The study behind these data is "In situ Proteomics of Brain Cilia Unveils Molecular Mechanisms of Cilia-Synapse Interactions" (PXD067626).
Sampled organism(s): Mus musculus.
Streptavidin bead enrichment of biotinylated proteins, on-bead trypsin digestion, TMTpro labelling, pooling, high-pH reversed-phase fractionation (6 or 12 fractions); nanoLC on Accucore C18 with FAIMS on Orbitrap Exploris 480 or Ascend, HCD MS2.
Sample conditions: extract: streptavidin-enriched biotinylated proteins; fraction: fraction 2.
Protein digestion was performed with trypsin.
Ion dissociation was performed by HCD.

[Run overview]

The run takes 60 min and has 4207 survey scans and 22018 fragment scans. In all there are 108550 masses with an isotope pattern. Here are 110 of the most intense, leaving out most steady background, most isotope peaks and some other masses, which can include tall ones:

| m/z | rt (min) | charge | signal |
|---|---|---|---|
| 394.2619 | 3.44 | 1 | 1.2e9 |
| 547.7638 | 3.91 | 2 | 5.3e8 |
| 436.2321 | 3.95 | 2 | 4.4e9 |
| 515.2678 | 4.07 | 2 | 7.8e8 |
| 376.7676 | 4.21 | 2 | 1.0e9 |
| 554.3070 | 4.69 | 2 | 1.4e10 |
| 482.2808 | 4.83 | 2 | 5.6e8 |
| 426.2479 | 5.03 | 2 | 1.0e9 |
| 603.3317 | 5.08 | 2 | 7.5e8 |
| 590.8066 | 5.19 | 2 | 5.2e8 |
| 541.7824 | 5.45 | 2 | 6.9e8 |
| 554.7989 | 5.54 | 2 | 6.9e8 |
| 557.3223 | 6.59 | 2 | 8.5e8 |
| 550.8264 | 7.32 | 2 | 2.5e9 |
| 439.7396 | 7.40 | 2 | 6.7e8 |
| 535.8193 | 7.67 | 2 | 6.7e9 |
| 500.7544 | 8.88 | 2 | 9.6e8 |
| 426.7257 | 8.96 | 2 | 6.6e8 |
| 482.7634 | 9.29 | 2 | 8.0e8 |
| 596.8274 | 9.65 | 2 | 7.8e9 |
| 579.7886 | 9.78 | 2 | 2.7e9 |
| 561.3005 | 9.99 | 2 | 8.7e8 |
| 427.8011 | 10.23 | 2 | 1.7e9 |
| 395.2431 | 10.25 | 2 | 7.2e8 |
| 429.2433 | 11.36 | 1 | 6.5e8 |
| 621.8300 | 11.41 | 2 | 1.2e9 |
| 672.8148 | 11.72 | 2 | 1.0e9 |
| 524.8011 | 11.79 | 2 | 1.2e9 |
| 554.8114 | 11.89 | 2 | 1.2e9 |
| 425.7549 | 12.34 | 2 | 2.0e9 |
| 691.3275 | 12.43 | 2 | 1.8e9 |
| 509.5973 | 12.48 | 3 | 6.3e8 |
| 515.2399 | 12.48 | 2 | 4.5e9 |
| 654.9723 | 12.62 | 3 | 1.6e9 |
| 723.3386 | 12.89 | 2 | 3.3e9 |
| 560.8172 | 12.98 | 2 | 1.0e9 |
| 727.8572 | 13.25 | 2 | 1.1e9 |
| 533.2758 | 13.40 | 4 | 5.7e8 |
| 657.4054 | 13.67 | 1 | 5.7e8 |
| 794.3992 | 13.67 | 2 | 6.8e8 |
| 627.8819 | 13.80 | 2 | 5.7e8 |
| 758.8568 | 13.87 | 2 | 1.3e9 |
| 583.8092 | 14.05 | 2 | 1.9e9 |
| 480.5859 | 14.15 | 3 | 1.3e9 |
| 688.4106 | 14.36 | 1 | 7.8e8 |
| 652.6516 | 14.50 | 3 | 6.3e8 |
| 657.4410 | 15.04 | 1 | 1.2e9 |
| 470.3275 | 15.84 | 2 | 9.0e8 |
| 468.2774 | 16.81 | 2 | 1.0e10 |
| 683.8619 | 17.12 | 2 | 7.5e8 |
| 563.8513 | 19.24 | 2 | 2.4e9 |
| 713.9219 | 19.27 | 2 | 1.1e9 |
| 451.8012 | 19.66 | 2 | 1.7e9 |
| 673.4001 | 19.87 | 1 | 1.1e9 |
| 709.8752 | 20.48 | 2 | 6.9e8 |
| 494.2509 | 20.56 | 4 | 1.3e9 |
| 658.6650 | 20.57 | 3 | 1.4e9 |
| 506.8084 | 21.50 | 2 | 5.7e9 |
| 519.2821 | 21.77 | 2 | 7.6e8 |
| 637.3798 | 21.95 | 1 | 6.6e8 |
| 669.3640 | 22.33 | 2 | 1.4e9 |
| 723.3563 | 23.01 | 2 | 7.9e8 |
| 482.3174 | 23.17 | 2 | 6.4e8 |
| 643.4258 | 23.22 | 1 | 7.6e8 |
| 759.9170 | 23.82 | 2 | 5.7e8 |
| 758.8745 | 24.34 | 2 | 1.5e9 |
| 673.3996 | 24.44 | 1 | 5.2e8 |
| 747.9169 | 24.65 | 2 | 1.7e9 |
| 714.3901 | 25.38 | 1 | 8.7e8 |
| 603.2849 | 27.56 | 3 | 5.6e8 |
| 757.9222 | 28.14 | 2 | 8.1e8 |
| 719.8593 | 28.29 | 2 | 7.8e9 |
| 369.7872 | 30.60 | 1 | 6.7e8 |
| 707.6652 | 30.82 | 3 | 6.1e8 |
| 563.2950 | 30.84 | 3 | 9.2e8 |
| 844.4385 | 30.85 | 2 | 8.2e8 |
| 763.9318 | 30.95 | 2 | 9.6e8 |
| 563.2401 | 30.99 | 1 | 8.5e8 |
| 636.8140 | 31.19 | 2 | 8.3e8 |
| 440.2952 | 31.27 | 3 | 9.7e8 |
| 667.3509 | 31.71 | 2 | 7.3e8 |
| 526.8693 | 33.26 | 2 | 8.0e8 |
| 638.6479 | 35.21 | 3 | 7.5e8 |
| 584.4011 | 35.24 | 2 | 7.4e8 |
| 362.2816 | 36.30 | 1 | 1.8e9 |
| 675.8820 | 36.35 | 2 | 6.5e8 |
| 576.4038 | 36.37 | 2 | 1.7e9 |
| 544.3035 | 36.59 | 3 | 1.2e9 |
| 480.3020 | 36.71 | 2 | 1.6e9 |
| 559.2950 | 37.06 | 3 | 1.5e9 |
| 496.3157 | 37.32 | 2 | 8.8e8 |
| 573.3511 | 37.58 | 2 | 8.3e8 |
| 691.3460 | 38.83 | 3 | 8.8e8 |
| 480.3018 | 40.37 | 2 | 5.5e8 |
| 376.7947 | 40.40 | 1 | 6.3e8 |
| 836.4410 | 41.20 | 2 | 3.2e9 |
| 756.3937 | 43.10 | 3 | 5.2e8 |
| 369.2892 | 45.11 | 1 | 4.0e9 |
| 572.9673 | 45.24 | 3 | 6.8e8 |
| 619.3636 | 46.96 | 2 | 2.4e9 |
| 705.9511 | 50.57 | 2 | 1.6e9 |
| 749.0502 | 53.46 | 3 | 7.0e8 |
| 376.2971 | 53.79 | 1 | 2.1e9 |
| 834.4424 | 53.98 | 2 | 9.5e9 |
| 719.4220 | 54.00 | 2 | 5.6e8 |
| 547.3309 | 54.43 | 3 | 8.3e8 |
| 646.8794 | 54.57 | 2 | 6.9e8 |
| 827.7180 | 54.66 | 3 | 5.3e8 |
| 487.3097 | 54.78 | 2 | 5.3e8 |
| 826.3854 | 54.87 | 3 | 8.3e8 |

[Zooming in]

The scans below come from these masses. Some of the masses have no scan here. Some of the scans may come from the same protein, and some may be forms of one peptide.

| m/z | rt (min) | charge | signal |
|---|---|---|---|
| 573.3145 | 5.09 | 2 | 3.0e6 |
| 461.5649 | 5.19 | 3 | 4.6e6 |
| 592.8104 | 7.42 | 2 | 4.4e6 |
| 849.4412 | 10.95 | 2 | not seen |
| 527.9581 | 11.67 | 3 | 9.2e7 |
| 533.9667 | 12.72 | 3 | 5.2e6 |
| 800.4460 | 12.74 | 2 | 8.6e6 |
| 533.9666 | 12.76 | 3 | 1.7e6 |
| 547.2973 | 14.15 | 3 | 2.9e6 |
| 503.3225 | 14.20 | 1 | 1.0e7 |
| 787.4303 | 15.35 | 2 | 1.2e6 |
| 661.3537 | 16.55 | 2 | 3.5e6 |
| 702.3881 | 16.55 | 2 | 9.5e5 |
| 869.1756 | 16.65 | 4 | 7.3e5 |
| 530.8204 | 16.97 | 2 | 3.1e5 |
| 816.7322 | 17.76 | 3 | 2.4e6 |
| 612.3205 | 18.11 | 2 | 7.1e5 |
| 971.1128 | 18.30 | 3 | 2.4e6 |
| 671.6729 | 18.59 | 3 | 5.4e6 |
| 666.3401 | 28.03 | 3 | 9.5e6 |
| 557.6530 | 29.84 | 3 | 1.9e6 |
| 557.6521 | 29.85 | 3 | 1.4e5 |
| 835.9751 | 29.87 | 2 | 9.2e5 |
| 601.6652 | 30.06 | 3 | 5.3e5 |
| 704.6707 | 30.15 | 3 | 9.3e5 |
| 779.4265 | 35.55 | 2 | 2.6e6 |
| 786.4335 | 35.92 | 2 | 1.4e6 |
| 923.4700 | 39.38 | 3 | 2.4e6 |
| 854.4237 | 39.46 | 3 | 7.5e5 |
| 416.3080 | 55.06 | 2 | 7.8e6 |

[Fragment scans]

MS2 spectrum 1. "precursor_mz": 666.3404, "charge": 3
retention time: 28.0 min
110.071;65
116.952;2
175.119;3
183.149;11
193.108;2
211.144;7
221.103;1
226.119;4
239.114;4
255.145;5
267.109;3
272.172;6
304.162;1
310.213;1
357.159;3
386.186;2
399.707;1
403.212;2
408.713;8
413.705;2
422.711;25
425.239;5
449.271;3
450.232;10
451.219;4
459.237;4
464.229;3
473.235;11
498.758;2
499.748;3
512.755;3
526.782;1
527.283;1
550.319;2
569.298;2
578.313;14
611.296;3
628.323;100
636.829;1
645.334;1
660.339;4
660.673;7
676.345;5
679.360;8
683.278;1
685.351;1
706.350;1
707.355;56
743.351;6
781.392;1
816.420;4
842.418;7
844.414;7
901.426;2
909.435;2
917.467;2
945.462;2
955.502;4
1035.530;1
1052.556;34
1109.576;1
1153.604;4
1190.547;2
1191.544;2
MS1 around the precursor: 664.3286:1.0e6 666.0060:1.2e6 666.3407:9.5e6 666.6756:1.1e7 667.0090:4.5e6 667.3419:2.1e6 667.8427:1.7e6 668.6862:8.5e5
Identified fragments: 110.071 is Imm-H | 175.119 is y1+ | 183.149 is internal-PL-CO | 211.144 is internal-PL | 221.103 is internal-HT-H2O | 226.119 is internal-PQ | 239.114 is internal-HT | 255.145 is y2-NH3+ | 267.109 is internal-EH | 272.172 is y2+ | 310.213 is internal-PLV | 357.159 is internal-PQM | 386.186 is y3-NH3+ | 403.212 is y3+ | 413.705 is b5-H2O++ | 422.711 is b5++ | 425.239 is internal-PLVD | 449.271 is b2+ | 464.229 is b6-H2O++ | 473.235 is b6++ | 512.755 is b7-H2O++ | 526.782 is y9++ | 527.283 is y9++ iso1 | 550.319 is a3+ | 569.298 is b8-H2O++ | 578.313 is b3+ | 611.296 is y5-NH3+ | 628.323 is y5+ | 636.829 is y11-H2O++ | 660.339 is p-H2O+++ | 660.673 is p-H2O+++ iso1 | 676.345 is b10-H2O++ | 679.360 is a4+ | 685.351 is b10++ | 707.355 is b4+ | 743.351 is y6+ | 816.420 is a5+ | 842.418 is y7+ | 844.414 is b5+ | 917.467 is a6+ | 945.462 is b6+ | 955.502 is y8+ | 1035.530 is y9-NH3+ | 1052.556 is y9+ | 1153.604 is y10+
Possible peptides: {"(tmtpro)-GSEEHTPLVDPQMPR": "99%"}
Source protein: Tubby-related protein 3 (Tulp3, O88413)

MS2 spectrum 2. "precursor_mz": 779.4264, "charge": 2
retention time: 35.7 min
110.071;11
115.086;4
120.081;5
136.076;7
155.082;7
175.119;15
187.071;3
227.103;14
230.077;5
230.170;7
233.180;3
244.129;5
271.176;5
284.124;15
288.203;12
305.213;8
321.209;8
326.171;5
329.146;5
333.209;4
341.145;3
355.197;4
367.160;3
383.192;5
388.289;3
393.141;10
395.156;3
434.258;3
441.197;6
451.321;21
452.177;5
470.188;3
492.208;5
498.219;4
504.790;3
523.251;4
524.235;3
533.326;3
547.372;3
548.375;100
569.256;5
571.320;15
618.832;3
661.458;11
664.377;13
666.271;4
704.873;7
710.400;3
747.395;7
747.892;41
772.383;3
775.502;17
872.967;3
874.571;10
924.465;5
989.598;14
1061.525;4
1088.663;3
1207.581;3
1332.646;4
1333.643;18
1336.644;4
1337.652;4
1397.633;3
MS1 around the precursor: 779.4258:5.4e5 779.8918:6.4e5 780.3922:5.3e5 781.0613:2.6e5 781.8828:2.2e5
Identified fragments: 187.071 is b2+ | 284.124 is internal-EGP | 305.213 is whole tag | 326.171 is internal-PEV | 329.146 is internal-DVN | 341.145 is b4+ | 383.192 is internal-GPEV | 441.197 is internal-PEVD | 451.321 is y1+ | 452.177 is b5-H2O+ | 470.188 is b5+ | 548.375 is y2+ | 569.256 is b6+ | 661.458 is y3+ | 666.271 is b7-H2O+ | 775.502 is y4+ | 874.571 is y5+ | 989.598 is y6+ | 1088.663 is y7+
Possible peptides: {"GEGPEVDVNLPK(tmtpro)": "99%"}
Source protein: AHNAK nucleoprotein (Ahnak, E9Q616)

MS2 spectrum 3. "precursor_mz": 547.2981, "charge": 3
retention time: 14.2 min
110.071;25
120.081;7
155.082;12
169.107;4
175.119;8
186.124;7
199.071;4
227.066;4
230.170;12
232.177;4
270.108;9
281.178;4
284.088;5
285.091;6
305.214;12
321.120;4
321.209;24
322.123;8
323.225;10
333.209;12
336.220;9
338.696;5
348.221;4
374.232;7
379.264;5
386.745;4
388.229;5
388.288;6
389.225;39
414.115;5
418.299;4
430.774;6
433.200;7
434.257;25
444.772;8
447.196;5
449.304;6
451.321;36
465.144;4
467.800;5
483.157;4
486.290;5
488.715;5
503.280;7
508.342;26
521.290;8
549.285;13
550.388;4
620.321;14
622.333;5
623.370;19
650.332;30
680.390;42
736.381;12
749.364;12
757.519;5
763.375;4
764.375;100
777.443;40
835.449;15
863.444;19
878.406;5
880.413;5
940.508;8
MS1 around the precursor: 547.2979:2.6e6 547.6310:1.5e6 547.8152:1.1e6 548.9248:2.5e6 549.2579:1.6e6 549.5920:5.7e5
Identified fragments: 155.082 is internal-PG | 270.108 is internal-PGD | 305.214 is whole tag | 389.225 is y5++ | 434.257 is b1+ | 451.321 is y1+ | 503.280 is b2-H2O+ | 508.342 is y2+ | 521.290 is b2+ | 622.333 is a3+ | 623.370 is y3+ | 650.332 is b3+ | 680.390 is y4+ | 736.381 is a4+ | 764.375 is b4+ | 777.443 is y5+ | 835.449 is a5+ | 863.444 is b5+
Possible peptides: {"(tmtpro)-ESENVPGDGK(tmtpro)": "99%"}
Source protein: E3 ubiquitin-protein ligase RBBP6 (Rbbp6, P97868)

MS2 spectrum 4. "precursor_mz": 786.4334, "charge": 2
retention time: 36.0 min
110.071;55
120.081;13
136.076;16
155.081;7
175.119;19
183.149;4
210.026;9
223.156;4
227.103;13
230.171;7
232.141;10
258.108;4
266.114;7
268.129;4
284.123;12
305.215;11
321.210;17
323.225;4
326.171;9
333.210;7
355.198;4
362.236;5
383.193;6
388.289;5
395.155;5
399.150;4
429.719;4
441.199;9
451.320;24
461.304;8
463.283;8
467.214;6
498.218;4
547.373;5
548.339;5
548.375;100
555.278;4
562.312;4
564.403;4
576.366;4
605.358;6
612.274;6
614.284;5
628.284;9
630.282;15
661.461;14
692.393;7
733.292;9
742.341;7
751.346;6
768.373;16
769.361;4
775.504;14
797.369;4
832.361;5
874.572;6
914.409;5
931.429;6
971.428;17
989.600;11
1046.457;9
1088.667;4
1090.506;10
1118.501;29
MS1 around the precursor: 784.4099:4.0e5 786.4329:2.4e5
Identified fragments: 258.108 is b3+ | 266.114 is internal-EGP-H2O | 284.123 is internal-EGP | 305.215 is whole tag | 326.171 is internal-PEV | 383.193 is internal-GPEV | 441.199 is internal-PEVD | 451.320 is y1+ | 548.375 is y2+ | 661.461 is y3+ | 775.504 is y4+ | 797.369 is b8+ | 874.572 is y5+ | 989.600 is y6+ | 1088.667 is y7+
Possible peptides: {"AEGPEVDVNLPK(tmtpro)": "99%"}
Source protein: AHNAK nucleoprotein (Ahnak, E9Q616)

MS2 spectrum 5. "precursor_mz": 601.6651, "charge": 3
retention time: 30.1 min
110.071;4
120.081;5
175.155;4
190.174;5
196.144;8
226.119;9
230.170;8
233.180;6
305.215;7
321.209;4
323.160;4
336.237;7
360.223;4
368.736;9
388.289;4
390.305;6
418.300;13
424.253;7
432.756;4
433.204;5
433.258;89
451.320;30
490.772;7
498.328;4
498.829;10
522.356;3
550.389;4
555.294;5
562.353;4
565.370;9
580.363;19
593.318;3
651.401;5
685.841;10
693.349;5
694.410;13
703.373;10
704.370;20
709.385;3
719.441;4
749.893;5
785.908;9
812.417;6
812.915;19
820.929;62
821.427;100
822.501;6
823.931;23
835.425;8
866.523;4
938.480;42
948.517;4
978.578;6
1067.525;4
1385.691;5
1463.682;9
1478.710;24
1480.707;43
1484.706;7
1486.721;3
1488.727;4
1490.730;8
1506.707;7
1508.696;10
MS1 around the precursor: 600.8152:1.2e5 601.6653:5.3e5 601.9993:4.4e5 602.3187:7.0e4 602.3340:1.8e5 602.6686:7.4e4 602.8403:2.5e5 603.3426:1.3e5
Identified fragments: 120.081 is Imm-F | 305.215 is whole tag | 360.223 is y3-NH3++ | 368.736 is y3++ | 390.305 is a1+ | 418.300 is b1+ | 424.253 is y4-H2O++ | 433.258 is y4++ | 451.320 is y1+ | 490.772 is y5++ | 555.294 is y6++ | 562.353 is y2-H2O+ | 565.370 is b2+ | 580.363 is y2+ | 693.349 is y8++ | 694.410 is b3+ | 719.441 is y3-NH3+ | 938.480 is b5+ | 1067.525 is b6+ | 1385.691 is y8+
Possible peptides: {"(tmtpro)-LFEEDEREK(tmtpro)": "99%"}
Source protein: PALM2-AKAP2 fusion protein (Pakap, O54931)

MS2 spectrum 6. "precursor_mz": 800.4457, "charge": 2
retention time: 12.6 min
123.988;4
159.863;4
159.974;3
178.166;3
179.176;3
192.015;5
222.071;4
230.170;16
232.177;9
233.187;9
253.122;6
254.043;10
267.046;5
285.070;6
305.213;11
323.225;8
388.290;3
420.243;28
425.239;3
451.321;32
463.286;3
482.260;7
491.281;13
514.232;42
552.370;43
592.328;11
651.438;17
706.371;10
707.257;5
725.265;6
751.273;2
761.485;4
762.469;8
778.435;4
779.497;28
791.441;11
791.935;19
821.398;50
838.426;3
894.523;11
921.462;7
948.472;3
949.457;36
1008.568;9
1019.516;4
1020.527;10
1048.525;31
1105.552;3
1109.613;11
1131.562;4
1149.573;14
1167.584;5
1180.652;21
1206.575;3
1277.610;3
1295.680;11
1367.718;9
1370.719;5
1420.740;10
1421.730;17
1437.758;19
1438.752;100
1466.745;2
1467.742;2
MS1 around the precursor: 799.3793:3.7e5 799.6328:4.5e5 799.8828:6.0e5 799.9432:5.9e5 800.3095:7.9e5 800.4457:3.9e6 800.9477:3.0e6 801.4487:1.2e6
Identified fragments: 305.213 is whole tag | 420.243 is b1+ | 451.321 is y1+ | 463.286 is a2+ | 491.281 is b2+ | 552.370 is y2+ | 592.328 is b3+ | 651.438 is y3+ | 706.371 is b4+ | 761.485 is y4-H2O+ | 762.469 is y4-NH3+ | 779.497 is y4+ | 791.441 is p-H2O++ | 791.935 is p-NH3++ | 821.398 is b5+ | 894.523 is y5+ | 921.462 is a6+ | 949.457 is b6+ | 1008.568 is y6+ | 1020.527 is a7+ | 1048.525 is b7+ | 1109.613 is y7+ | 1131.562 is b8-H2O+ | 1149.573 is b8+ | 1180.652 is y8+
Possible peptides: {"(tmtpro)-DATNDQVTK(tmtpro)": "99%"}
Source protein: Isocitrate dehydrogenase [NADP] cytoplasmic (Idh1, O88844)

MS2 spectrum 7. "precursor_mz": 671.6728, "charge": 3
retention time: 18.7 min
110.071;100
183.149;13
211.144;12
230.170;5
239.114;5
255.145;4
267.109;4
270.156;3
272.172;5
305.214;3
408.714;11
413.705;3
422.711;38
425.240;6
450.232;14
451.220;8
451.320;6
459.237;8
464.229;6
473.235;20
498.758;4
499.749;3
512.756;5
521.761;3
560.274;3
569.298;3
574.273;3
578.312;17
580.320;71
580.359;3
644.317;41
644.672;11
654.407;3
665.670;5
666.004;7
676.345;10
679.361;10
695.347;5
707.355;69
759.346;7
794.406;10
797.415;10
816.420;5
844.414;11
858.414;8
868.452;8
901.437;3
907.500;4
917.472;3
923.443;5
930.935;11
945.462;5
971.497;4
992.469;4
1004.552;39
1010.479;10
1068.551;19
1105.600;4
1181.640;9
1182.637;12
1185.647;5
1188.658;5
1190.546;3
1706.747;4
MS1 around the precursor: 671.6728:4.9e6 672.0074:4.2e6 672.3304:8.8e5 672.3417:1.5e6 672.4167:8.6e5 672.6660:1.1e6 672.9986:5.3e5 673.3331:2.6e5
Against scan 1, the neutral mass is about 16.00 Da heavier. The peaks in common include scan 1's b3+, b4+, b5+, b5++, b6+, b6++ and y2+. Shifted by that mass: scan 1's y5+ to 644.317, y6+ to 759.346, y7+ to 858.414, y8+ to 971.497, y9+ to 1068.551.
Identified fragments: 110.071 is Imm-H | 183.149 is internal-PL-CO | 211.144 is internal-PL | 239.114 is internal-HT | 255.145 is y2-NH3+ | 267.109 is internal-EH | 272.172 is y2+ | 305.214 is whole tag | 413.705 is b5-H2O++ | 422.711 is b5++ | 425.240 is internal-PLVD | 464.229 is b6-H2O++ | 473.235 is b6++ | 512.756 is b7-H2O++ | 521.761 is b7++ | 569.298 is b8-H2O++ | 578.312 is b3+ | 580.320 is y5-CH4SO+ | 644.317 is y5+ | 665.670 is p-H2O+++ | 666.004 is p-NH3+++ | 676.345 is b10-H2O++ | 679.361 is a4+ | 695.347 is y6-CH4SO+ | 707.355 is b4+ | 759.346 is y6+ | 816.420 is a5+ | 844.414 is b5+ | 858.414 is y7+ | 907.500 is y8-CH4SO+ | 917.472 is a6+ | 945.462 is b6+ | 971.497 is y8+ | 1004.552 is y9-CH4SO+ | 1068.551 is y9+ | 1105.600 is y10-CH4SO+
Possible peptides: {"(tmtpro)-GSEEHTPLVDPQM(ox)PR": "99%"}
Source protein: Tubby-related protein 3 (Tulp3, O88413)

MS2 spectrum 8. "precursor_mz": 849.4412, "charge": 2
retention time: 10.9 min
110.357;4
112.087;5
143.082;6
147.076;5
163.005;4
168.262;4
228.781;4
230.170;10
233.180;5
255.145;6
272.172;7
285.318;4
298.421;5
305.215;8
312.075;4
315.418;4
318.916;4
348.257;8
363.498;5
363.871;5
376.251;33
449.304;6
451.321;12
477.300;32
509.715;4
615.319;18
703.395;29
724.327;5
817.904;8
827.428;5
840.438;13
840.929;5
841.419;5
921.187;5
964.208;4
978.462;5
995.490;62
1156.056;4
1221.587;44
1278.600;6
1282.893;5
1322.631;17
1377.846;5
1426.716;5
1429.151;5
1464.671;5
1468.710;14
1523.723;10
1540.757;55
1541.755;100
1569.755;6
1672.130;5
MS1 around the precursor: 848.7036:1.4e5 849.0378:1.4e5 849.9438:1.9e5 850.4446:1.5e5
Identified fragments: 112.087 is Imm-R-NH3 | 255.145 is y2-NH3+ | 272.172 is y2+ | 305.215 is whole tag | 348.257 is a1+ | 376.251 is b1+ | 449.304 is a2+ | 477.300 is b2+ | 615.319 is y6+ | 703.395 is b4+ | 840.438 is p-H2O++ | 840.929 is p-NH3++ | 841.419 is y8+ | 978.462 is y10-NH3+ | 995.490 is y10+ | 1221.587 is y12+ | 1322.631 is y13+ | 1426.716 is b12+
Possible peptides: {"(tmtpro)-ATPEPGPESGQAPR": "85%"}
Source protein: C2 calcium-dependent domain-containing protein 4C (C2cd4c, Q5HZI2)

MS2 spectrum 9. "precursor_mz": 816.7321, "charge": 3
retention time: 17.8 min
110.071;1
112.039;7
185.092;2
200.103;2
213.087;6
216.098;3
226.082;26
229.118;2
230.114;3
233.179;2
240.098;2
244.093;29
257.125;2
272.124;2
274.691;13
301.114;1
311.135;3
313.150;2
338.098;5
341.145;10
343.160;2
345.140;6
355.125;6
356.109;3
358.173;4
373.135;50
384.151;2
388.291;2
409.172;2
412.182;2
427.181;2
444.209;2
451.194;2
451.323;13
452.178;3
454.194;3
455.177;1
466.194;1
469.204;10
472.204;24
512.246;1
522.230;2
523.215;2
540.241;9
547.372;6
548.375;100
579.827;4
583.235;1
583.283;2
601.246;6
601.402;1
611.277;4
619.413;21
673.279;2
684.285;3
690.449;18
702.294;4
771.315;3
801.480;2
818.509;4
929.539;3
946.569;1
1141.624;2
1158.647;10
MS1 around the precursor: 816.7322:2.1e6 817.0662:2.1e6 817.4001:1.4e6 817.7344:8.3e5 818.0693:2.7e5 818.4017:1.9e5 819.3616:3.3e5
Identified fragments: 185.092 is internal-PD-CO | 200.103 is internal-QA | 213.087 is internal-PD | 216.098 is a2+ | 226.082 is b2-H2O+ | 229.118 is internal-EV | 244.093 is b2+ | 257.125 is internal-QQ | 274.691 is y2++ | 341.145 is internal-QPD | 343.160 is internal-NEV | 345.140 is a3+ | 355.125 is b3-H2O+ | 356.109 is b3-NH3+ | 373.135 is b3+ | 444.209 is a4+ | 451.323 is y1+ | 454.194 is b4-H2O+ | 455.177 is b4-NH3+ | 469.204 is internal-QPDQ | 472.204 is b4+ | 540.241 is internal-PDQQA | 548.375 is y2+ | 579.827 is y8++ | 583.235 is b5-H2O+ | 601.246 is b5+ | 601.402 is y3-H2O+ | 611.277 is internal-PDQQAA | 619.413 is y3+ | 684.285 is b6-H2O+ | 690.449 is y4+ | 702.294 is b6+ | 771.315 is b7-H2O+ | 801.480 is y5-NH3+ | 818.509 is y5+ | 929.539 is y6-NH3+ | 946.569 is y6+ | 1141.624 is y8-NH3+ | 1158.647 is y8+
Possible peptides: {"(ac)-SNEVETSTTNGQPDQQAAPK(tmtpro)": "99%"}
Source protein: Disabled homolog 2 (Dab2, P98078)

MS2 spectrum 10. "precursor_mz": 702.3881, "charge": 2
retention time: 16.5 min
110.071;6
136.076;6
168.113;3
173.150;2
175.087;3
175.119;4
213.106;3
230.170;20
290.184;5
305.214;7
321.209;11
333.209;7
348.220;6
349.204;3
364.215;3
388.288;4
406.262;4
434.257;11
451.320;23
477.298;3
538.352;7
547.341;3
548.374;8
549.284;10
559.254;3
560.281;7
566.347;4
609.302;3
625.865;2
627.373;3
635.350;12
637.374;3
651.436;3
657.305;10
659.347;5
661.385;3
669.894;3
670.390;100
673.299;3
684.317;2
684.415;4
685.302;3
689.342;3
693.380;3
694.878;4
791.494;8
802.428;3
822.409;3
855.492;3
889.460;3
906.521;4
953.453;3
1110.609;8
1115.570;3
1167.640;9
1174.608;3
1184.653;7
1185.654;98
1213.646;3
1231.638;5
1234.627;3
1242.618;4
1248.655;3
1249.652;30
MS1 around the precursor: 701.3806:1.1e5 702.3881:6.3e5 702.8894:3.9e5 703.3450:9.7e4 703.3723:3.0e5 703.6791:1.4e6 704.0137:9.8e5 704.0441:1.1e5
Identified fragments: 305.214 is whole tag | 406.262 is a1+ | 434.257 is b1+ | 451.320 is y1+ | 538.352 is y2+ | 549.284 is b2+ | 651.436 is y3+ | 670.390 is p-CH4SO++ | 689.342 is b4-CH4SO+ | 693.380 is p-H2O++ | 791.494 is y5-CH4SO+ | 802.428 is b5-CH4SO+ | 855.492 is y5+ | 889.460 is b6-CH4SO+ | 906.521 is y6-CH4SO+ | 953.453 is b6+
Possible peptides: {"(tmtpro)-EDGM(ox)LSK(tmtpro)": "90%"}
Source protein: Complement C3 (C3, Q2UVX4, Bos taurus), a common contaminant

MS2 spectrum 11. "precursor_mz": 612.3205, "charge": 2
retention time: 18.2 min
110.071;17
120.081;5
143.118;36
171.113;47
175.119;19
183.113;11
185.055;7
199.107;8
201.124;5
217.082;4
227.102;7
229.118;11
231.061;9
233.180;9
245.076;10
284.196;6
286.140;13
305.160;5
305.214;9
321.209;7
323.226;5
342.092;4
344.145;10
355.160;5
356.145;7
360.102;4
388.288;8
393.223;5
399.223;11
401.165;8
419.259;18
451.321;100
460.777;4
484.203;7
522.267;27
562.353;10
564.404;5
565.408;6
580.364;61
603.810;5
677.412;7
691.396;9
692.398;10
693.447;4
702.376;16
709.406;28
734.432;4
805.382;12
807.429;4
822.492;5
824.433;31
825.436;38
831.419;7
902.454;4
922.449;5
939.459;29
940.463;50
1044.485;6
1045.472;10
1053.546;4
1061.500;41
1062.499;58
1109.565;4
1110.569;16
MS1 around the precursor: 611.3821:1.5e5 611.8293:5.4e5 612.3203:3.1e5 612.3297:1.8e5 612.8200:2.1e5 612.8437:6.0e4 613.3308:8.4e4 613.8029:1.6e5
Identified fragments: 120.081 is Imm-F | 175.119 is y1+ | 305.160 is y2-NH3+ | 305.214 is whole tag | 393.223 is y3+ | 419.259 is b1+ | 522.267 is y4+ | 603.810 is p-NH3++ | 702.376 is b4+ | 805.382 is y7+ | 831.419 is b5+ | 902.454 is b6+
Possible peptides: {"(tmtpro)-NPADEAFR": "90%"}
Source protein: Glycerol-3-phosphate acyltransferase 1, mitochondrial (Gpam, Q61586)

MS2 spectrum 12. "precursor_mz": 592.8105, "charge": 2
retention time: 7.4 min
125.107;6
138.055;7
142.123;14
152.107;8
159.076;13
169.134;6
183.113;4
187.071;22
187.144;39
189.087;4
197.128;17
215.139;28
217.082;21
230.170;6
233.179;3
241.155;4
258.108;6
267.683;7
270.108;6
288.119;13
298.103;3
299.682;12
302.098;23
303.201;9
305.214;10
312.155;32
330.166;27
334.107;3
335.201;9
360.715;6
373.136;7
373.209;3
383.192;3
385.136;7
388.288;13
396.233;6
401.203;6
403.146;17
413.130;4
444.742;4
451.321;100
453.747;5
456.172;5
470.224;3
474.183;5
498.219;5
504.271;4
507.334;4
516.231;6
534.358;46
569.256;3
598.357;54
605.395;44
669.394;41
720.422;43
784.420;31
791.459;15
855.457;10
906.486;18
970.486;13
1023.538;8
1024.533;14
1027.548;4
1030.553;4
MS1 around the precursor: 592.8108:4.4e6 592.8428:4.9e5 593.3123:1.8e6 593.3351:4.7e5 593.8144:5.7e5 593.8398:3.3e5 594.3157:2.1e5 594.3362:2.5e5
Identified fragments: no assignments
Possible peptides: unassigned

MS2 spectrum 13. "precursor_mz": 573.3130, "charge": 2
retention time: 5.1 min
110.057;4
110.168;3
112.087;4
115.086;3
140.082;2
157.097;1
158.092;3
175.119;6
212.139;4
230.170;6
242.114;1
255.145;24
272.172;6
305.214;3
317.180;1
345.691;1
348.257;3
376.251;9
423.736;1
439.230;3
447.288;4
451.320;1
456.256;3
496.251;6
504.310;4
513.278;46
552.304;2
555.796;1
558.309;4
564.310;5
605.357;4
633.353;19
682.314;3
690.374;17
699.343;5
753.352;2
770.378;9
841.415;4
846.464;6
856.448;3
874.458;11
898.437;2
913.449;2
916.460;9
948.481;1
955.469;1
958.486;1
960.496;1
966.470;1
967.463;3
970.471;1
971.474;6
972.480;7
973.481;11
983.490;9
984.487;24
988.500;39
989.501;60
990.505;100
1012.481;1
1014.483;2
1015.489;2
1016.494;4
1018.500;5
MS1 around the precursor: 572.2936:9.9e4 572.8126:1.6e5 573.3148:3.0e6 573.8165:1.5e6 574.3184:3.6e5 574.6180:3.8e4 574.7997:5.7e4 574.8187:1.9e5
Identified fragments: 112.087 is Imm-R-NH3 | 158.092 is y1-NH3+ | 175.119 is y1+ | 242.114 is internal-GPS | 255.145 is y2-NH3+ | 272.172 is y2+ | 305.214 is whole tag | 348.257 is a1+ | 376.251 is b1+ | 439.230 is y4-NH3+ | 447.288 is b2+ | 456.256 is y4+ | 496.251 is y5-NH3+ | 504.310 is b3+ | 513.278 is y5+ | 564.310 is p-H2O++ | 605.357 is a4+ | 633.353 is b4+ | 682.314 is y7-NH3+ | 690.374 is b5+ | 699.343 is y7+ | 753.352 is y8-NH3+ | 770.378 is y8+ | 846.464 is a7+ | 856.448 is b7-H2O+ | 874.458 is b7+
Possible peptides: {"(tmtpro)-AAGEGPSPR": "99%"}
Source protein: Biotin--protein ligase (Hlcs, Q920N2)

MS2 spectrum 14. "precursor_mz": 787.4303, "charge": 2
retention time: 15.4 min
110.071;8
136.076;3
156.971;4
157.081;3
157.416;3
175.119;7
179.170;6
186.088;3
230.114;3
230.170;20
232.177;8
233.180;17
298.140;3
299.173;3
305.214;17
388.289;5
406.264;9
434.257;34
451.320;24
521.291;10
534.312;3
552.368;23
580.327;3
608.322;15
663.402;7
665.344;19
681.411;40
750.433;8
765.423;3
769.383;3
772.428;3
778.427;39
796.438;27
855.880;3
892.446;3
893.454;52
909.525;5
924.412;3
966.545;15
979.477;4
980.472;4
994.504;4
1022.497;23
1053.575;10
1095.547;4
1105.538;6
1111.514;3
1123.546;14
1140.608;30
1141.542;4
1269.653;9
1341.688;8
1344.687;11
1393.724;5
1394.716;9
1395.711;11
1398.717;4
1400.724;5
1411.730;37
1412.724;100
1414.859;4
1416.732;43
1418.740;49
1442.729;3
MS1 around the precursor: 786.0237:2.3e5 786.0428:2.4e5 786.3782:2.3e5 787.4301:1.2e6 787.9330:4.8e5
Identified fragments: 305.214 is whole tag | 406.264 is a1+ | 434.257 is b1+ | 451.320 is y1+ | 521.291 is b2+ | 552.368 is y2+ | 580.327 is a3+ | 608.322 is b3+ | 663.402 is y3-H2O+ | 665.344 is b4+ | 681.411 is y3+ | 750.433 is a5+ | 778.427 is b5+ | 796.438 is y4+ | 893.454 is b6+ | 909.525 is y5+ | 966.545 is y6+ | 994.504 is a7+ | 1022.497 is b7+ | 1053.575 is y7+ | 1095.547 is a8+ | 1105.538 is b8-H2O+ | 1123.546 is b8+ | 1140.608 is y8+
Possible peptides: {"(tmtpro)-ESSGIDETK(tmtpro)": "99%"}
Source protein: E3 ubiquitin-protein ligase RBBP6 (Rbbp6, P97868)

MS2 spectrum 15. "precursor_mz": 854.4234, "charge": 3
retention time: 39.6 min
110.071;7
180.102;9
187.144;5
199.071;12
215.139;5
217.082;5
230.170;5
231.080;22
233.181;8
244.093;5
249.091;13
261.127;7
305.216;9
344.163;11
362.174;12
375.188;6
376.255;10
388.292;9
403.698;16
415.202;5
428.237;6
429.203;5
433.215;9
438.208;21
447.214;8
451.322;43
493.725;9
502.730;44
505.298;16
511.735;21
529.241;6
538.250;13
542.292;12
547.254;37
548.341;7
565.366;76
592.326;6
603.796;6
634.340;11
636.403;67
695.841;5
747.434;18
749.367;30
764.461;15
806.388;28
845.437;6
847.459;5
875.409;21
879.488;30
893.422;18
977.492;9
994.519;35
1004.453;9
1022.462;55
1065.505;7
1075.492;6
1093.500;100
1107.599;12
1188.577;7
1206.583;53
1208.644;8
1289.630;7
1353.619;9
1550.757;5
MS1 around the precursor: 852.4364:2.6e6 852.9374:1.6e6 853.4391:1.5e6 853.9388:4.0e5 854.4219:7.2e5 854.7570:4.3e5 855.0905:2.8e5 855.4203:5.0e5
Identified fragments: 187.144 is internal-TL-CO | 199.071 is internal-SE-H2O | 215.139 is internal-TL | 217.082 is internal-SE | 231.080 is internal-M(ox)T-H2O | 244.093 is internal-DQ | 249.091 is internal-M(ox)T | 261.127 is internal-LM(ox) | 305.216 is whole tag | 344.163 is internal-LM(ox)T-H2O | 362.174 is internal-LM(ox)T | 376.255 is b1+ | 433.215 is internal-ALM(ox)T | 451.322 is y1+ | 505.298 is b2+ | 548.341 is y2-NH3+ | 565.366 is y2+ | 634.340 is b3+ | 636.403 is y3+ | 747.434 is y4-NH3+ | 749.367 is b4+ | 764.461 is y4+ | 806.388 is b5+ | 875.409 is b6-H2O+ | 879.488 is y5+ | 893.422 is b6+ | 977.492 is y6-NH3+ | 994.519 is y6+ | 1004.453 is b7-H2O+ | 1022.462 is b7+ | 1065.505 is a8+ | 1075.492 is b8-H2O+ | 1093.500 is b8+ | 1107.599 is y7+ | 1188.577 is b9-H2O+ | 1206.583 is b9+ | 1208.644 is y8+ | 1289.630 is b10-CH4SO+ | 1353.619 is b10+
Possible peptides: {"(tmtpro)-AEEN(deam)GSEALM(ox)TLDDQANK(tmtpro)": "99%"}
Source protein: Disabled homolog 2 (Dab2, P98078)

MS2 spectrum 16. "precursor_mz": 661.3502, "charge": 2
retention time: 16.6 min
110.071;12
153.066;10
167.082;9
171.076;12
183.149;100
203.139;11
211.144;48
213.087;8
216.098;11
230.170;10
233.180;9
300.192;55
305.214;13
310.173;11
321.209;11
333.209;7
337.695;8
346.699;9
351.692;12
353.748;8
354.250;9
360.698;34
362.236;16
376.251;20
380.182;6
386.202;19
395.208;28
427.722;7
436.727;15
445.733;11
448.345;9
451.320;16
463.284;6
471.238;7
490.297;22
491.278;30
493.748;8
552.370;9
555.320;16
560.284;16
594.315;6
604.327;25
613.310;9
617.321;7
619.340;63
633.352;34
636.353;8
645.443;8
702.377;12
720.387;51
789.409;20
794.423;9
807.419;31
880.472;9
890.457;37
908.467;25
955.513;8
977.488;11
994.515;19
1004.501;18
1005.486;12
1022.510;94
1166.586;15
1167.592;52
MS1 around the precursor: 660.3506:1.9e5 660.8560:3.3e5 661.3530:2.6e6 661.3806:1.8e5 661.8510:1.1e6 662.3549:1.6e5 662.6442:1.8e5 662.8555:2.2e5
Identified fragments: 203.139 is y2+ | 300.192 is y3+ | 305.214 is whole tag | 362.236 is b1+ | 490.297 is b2+ | 619.340 is b3+ | 702.377 is b4-H2O+ | 720.387 is b4+ | 789.409 is b5-H2O+ | 807.419 is b5+ | 880.472 is a6+ | 890.457 is b6-H2O+ | 908.467 is b6+ | 994.515 is a7+ | 1004.501 is b7-H2O+ | 1005.486 is b7-NH3+ | 1022.510 is b7+
Possible peptides: {"(tmtpro)-GQETSTNPIA": "99%"}
Source protein: Isocitrate dehydrogenase [NADP] cytoplasmic (Idh1, O88844)

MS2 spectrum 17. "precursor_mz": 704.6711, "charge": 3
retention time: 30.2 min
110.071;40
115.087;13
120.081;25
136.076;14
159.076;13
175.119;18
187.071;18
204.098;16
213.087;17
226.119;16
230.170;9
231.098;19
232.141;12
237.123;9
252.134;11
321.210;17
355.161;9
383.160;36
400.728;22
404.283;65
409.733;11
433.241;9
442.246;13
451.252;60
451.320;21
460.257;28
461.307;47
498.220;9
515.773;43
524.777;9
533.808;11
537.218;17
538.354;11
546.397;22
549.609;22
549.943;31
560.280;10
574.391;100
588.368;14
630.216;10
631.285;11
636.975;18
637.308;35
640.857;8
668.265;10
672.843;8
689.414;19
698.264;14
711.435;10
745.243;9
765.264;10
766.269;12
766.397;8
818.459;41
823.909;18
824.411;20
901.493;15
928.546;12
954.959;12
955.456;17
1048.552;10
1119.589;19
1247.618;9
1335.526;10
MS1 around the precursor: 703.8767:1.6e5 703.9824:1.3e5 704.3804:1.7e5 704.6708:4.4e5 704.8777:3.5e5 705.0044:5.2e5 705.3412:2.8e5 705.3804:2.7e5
Identified fragments: 110.071 is Imm-H | 120.081 is Imm-F | 187.071 is y2-NH3+ | 204.098 is y2+ | 355.161 is internal-PQE | 404.283 is b1+ | 461.307 is b2+ | 546.397 is a3+ | 574.391 is b3+ | 766.397 is b11++ | 823.909 is b12++ | 824.411 is b12++ iso1 | 928.546 is b6+ | 954.959 is b14++ | 955.456 is b14++ iso1
Possible peptides: {"(tmtpro)-VGIPQEHVDHDDFDAN": "75%"}
Source protein: Disabled homolog 2 (Dab2, P98078), if the peptide is right

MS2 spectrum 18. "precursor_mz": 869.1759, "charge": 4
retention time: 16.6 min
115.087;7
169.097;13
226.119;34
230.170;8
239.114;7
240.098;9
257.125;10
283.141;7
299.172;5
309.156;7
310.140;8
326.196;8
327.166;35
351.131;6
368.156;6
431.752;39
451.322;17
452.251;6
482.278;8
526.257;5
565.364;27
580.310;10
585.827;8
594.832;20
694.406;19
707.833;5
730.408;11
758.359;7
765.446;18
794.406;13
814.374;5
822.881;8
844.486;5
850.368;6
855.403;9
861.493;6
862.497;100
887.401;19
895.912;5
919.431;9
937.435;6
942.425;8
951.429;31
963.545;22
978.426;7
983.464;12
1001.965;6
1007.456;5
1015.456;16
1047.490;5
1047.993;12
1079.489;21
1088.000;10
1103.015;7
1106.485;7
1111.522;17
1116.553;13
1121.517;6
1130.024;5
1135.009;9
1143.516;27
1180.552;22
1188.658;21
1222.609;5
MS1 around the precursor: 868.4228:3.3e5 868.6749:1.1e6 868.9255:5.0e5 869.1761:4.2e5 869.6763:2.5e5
Identified fragments: 169.097 is internal-PA | 226.119 is internal-QP | 239.114 is internal-HT | 257.125 is internal-QQ | 309.156 is internal-PQT-H2O | 327.166 is internal-PQT | 368.156 is internal-HTE | 431.752 is y5++ | 451.322 is y1+ | 452.251 is b1+ | 482.278 is y6++ | 565.364 is y2+ | 580.310 is b2+ | 585.827 is y8-H2O++ | 594.832 is y8++ | 694.406 is y3+ | 707.833 is b9++ | 730.408 is b4-CH4SO+ | 758.359 is b10++ | 765.446 is y4+ | 794.406 is b4+ | 814.374 is b11-NH3++ | 822.881 is b11++ | 844.486 is y5-H2O+ | 862.497 is y5+ | 887.401 is b12++ | 942.425 is b13-H2O++ | 951.429 is b13++ | 963.545 is y6+ | 1015.456 is b14++ | 1079.489 is b15++ | 1116.553 is b7-CH4SO+ | 1135.009 is b16-NH3++ | 1143.516 is b16++ | 1180.552 is b7+ | 1188.658 is y8+
Possible peptides: {"(tmtpro)-M(ox)QVDQEEPHTEEQQQQPQTPAENK(tmtpro)": "99%"}
Source protein: Heat shock 70 kDa protein 4 (Hspa4, Q61316)

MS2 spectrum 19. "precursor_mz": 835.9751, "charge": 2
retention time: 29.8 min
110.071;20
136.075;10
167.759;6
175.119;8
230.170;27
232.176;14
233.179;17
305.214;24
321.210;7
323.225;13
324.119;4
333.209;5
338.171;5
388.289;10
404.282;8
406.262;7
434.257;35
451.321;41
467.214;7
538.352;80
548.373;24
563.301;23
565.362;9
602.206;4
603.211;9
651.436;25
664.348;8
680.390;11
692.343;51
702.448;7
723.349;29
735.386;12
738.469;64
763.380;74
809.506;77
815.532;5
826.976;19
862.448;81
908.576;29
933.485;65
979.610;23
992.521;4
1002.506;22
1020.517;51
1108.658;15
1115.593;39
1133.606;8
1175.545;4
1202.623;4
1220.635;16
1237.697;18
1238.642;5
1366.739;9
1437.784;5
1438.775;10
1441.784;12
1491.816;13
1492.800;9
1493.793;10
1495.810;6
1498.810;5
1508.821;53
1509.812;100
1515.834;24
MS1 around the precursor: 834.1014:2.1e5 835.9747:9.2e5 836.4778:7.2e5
Identified fragments: 305.214 is whole tag | 406.262 is a1+ | 434.257 is b1+ | 451.321 is y1+ | 538.352 is y2+ | 563.301 is b2+ | 651.436 is y3+ | 664.348 is a3+ | 692.343 is b3+ | 735.386 is a4+ | 738.469 is y4+ | 763.380 is b4+ | 809.506 is y5+ | 826.976 is p-H2O++ | 862.448 is b5+ | 908.576 is y6+ | 933.485 is b6+ | 979.610 is y7+ | 992.521 is a7+ | 1002.506 is b7-H2O+ | 1020.517 is b7+ | 1108.658 is y8+ | 1115.593 is b8-H2O+ | 1133.606 is b8+ | 1202.623 is b9-H2O+ | 1220.635 is b9+ | 1237.697 is y9+
Possible peptides: {"(tmtpro)-EEEAVASISK(tmtpro)": "99%"}
Source protein: E3 ubiquitin-protein ligase RBBP6 (Rbbp6, P97868)

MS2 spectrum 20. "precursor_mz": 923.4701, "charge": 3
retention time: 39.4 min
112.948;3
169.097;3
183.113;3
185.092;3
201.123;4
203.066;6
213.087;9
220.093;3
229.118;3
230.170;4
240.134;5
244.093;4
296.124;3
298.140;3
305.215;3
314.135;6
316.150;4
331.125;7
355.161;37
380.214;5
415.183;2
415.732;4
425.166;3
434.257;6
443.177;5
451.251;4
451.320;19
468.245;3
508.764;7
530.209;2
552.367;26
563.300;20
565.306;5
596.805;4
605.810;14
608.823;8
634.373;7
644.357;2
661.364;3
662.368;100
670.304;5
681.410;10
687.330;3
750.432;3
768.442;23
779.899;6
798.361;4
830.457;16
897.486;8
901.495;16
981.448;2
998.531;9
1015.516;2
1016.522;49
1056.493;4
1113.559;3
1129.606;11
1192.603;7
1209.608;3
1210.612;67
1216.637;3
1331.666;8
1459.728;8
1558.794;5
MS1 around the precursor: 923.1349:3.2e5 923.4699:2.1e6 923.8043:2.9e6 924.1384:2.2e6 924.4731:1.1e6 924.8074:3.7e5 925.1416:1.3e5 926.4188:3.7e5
Identified fragments: 169.097 is internal-PA | 183.113 is internal-LS-H2O | 185.092 is internal-PD-CO | 201.123 is internal-LS | 203.066 is internal-SD | 213.087 is internal-PD | 229.118 is internal-EV | 240.134 is internal-PAA | 244.093 is internal-DQ | 296.124 is internal-PDT-H2O | 298.140 is internal-DLS-H2O | 305.215 is whole tag | 314.135 is internal-PDT | 316.150 is internal-DLS | 331.125 is internal-SDQ | 355.161 is internal-PAAD | 434.257 is b1+ | 443.177 is internal-PDTE | 451.320 is y1+ | 468.245 is internal-PAADL | 530.209 is internal-PDTES | 552.367 is y2+ | 563.300 is b2+ | 596.805 is y8-H2O++ | 605.810 is y8++ | 634.373 is a3+ | 644.357 is b3-H2O+ | 662.368 is b3+ | 681.410 is y3+ | 750.432 is y4-H2O+ | 768.442 is y4+ | 830.457 is b5+ | 897.486 is y5+ | 901.495 is b6+ | 998.531 is y6+ | 1016.522 is b7+ | 1113.559 is y7+ | 1129.606 is b8+ | 1192.603 is y8-H2O+ | 1210.612 is y8+ | 1216.637 is b9+ | 1331.666 is b10+ | 1459.728 is b11+ | 1558.794 is b12+
Possible peptides: {"(tmtpro)-EEVPAADLSDQVPDTESETK(tmtpro)": "99%"}
Source protein: Complement C3 (C3, Q2UVX4, Bos taurus), a common contaminant

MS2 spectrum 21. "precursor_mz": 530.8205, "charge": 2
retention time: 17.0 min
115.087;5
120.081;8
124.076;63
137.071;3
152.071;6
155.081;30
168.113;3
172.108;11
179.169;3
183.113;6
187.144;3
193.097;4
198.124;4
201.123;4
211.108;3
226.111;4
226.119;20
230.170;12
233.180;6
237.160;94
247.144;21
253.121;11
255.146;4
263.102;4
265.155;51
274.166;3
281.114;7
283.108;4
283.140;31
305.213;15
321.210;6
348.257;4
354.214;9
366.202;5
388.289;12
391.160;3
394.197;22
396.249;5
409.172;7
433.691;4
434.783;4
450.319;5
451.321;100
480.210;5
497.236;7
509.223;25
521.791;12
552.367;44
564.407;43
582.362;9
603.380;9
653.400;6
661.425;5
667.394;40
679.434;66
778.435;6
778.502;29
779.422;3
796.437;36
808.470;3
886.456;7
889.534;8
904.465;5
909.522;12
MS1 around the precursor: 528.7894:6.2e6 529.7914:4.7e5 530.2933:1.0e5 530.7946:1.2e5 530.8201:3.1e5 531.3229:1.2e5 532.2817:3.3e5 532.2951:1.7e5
Identified fragments: 137.071 is b2-H2O+ | 155.081 is b2+ | 255.146 is a3+ | 283.140 is b3+ | 305.213 is whole tag | 451.321 is y1+ | 480.210 is b5-NH3+ | 497.236 is b5+ | 564.407 is y2+ | 661.425 is y3-H2O+ | 679.434 is y3+ | 778.502 is y4+ | 889.534 is y5-NH3+
Possible peptides: {"GPQVDIK(tmtpro)": "98%"}
Source protein: AHNAK nucleoprotein (Ahnak, E9Q616)

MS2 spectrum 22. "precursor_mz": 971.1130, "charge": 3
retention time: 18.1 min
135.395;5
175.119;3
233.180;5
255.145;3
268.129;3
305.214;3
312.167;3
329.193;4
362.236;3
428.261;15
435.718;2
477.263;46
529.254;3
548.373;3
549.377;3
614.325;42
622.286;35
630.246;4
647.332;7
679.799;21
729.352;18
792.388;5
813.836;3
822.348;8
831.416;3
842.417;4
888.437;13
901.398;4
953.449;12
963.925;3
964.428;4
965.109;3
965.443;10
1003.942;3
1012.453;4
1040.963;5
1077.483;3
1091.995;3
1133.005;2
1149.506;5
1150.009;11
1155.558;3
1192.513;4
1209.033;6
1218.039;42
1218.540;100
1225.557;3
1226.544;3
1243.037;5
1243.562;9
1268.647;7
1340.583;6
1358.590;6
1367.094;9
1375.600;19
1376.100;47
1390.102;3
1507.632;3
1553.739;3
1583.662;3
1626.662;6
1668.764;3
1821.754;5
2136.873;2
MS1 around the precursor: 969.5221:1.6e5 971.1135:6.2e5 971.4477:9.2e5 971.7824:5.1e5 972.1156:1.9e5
Identified fragments: 175.119 is y1+ | 255.145 is y2-NH3+ | 268.129 is internal-P(ox)GP | 305.214 is whole tag | 312.167 is y3-NH3+ | 329.193 is y3+ | 362.236 is b1+ | 428.261 is y4+ | 477.263 is b2+ | 529.254 is y10++ | 614.325 is y6+ | 622.286 is y12++ | 647.332 is b4+ | 679.799 is y13++ | 729.352 is y7+ | 813.836 is y16-NH3++ | 822.348 is y16++ | 831.416 is b6+ | 888.437 is b7+ | 901.398 is y9+ | 963.925 is y19++ | 964.428 is y19++ iso1 | 965.109 is p-H2O+++ | 965.443 is p-NH3+++ | 1003.942 is y20-NH3++ | 1012.453 is y20++ | 1040.963 is y21++ | 1091.995 is b20++ | 1133.005 is y23++ | 1149.506 is b21++ | 1150.009 is b21++ iso1 | 1155.558 is b10+ | 1209.033 is y25-H2O++ | 1218.039 is y25++ | 1218.540 is y25++ iso1 | 1225.557 is y12-H2O+ | 1226.544 is y12-NH3+ | 1243.562 is y12+ | 1268.647 is b11+ | 1340.583 is y13-H2O+ | 1358.590 is y13+ | 1553.739 is b14+ | 1626.662 is y16-NH3+ | 1668.764 is b15+
Possible peptides: {"(tmtpro)-GDP(ox)GPSGPP(ox)GIP(ox)GDDGERGDDGEVGPR": "75%"}
Source protein: Collagen alpha-1(V) chain (Col5a1, O88207), if the peptide is right

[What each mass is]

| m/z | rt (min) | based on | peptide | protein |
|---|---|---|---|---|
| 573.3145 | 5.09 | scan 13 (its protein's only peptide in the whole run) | (tmtpro)-AAGEGPSPR | Hlcs (rests on one peptide) |
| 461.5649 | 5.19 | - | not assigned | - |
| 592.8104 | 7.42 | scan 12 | not assigned | - |
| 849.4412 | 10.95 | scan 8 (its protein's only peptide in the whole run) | (tmtpro)-ATPEPGPESGQAPR | C2cd4c (rests on one peptide) |
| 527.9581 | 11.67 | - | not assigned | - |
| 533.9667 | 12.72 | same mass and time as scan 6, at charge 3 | (tmtpro)-DATNDQVTK(tmtpro) | Idh1 |
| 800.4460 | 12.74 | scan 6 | (tmtpro)-DATNDQVTK(tmtpro) | Idh1 |
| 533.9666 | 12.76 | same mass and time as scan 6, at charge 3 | (tmtpro)-DATNDQVTK(tmtpro) | Idh1 |
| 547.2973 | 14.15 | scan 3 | (tmtpro)-ESENVPGDGK(tmtpro) | Rbbp6 |
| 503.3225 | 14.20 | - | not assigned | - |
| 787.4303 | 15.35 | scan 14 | (tmtpro)-ESSGIDETK(tmtpro) | Rbbp6 |
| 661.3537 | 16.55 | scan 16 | (tmtpro)-GQETSTNPIA | Idh1 |
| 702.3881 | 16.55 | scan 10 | (tmtpro)-EDGM(ox)LSK(tmtpro) | C3 of Bos taurus, a contaminant |
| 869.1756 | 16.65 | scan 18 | (tmtpro)-M(ox)QVDQEEPHTEEQQQQPQTPAENK(tmtpro) | Hspa4 |
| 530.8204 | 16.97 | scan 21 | GPQVDIK(tmtpro) | Ahnak |
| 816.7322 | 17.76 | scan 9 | (ac)-SNEVETSTTNGQPDQQAAPK(tmtpro) | Dab2 |
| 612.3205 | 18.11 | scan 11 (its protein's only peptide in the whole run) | (tmtpro)-NPADEAFR | Gpam (rests on one peptide) |
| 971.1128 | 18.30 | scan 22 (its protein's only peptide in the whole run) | (tmtpro)-GDP(ox)GPSGPP(ox)GIP(ox)GDDGERGDDGEVGPR (uncertain) | Col5a1, if the peptide is right (rests on one peptide) |
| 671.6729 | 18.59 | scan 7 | (tmtpro)-GSEEHTPLVDPQM(ox)PR | Tulp3 |
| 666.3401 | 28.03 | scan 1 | (tmtpro)-GSEEHTPLVDPQMPR | Tulp3 |
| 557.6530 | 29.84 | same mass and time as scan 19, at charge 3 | (tmtpro)-EEEAVASISK(tmtpro) | Rbbp6 |
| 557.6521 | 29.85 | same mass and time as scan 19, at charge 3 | (tmtpro)-EEEAVASISK(tmtpro) | Rbbp6 |
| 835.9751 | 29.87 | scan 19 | (tmtpro)-EEEAVASISK(tmtpro) | Rbbp6 |
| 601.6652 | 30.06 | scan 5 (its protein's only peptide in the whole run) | (tmtpro)-LFEEDEREK(tmtpro) | Pakap (rests on one peptide) |
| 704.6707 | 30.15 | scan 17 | (tmtpro)-VGIPQEHVDHDDFDAN (uncertain) | Dab2, if the peptide is right |
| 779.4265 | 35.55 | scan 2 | GEGPEVDVNLPK(tmtpro) | Ahnak |
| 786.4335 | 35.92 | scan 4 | AEGPEVDVNLPK(tmtpro) | Ahnak |
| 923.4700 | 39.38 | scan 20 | (tmtpro)-EEVPAADLSDQVPDTESETK(tmtpro) | C3 of Bos taurus, a contaminant |
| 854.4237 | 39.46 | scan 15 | (tmtpro)-AEEN(deam)GSEALM(ox)TLDDQANK(tmtpro) | Dab2 |
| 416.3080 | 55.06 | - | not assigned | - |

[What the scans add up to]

- Scans 2, 4 and 21: 3 peptides of AHNAK nucleoprotein (Ahnak, E9Q616). These scans cover residues 763-774, 1924-1930 and 2893-2904 of its 5656 residues.
- Scans 3, 14 and 19: 3 peptides of E3 ubiquitin-protein ligase RBBP6 (Rbbp6, P97868). These scans cover residues 921-930, 963-971 and 1654-1663 of its 1790 residues.
- Scans 6 and 16: 2 peptides of Isocitrate dehydrogenase [NADP] cytoplasmic (Idh1, O88844). These scans cover residues 50-58 and 322-331 of its 414 residues.
- Scans 9 and 15: 2 peptides of Disabled homolog 2 (Dab2, P98078). These scans cover residues 2-21 and 188-205 of its 766 residues. Scan 17 may belong here too.
- Scans 10 and 20: 2 peptides of Complement C3 (C3, Q2UVX4, Bos taurus), a common contaminant. These scans cover residues 959-978 and 1496-1502 of its 1661 residues.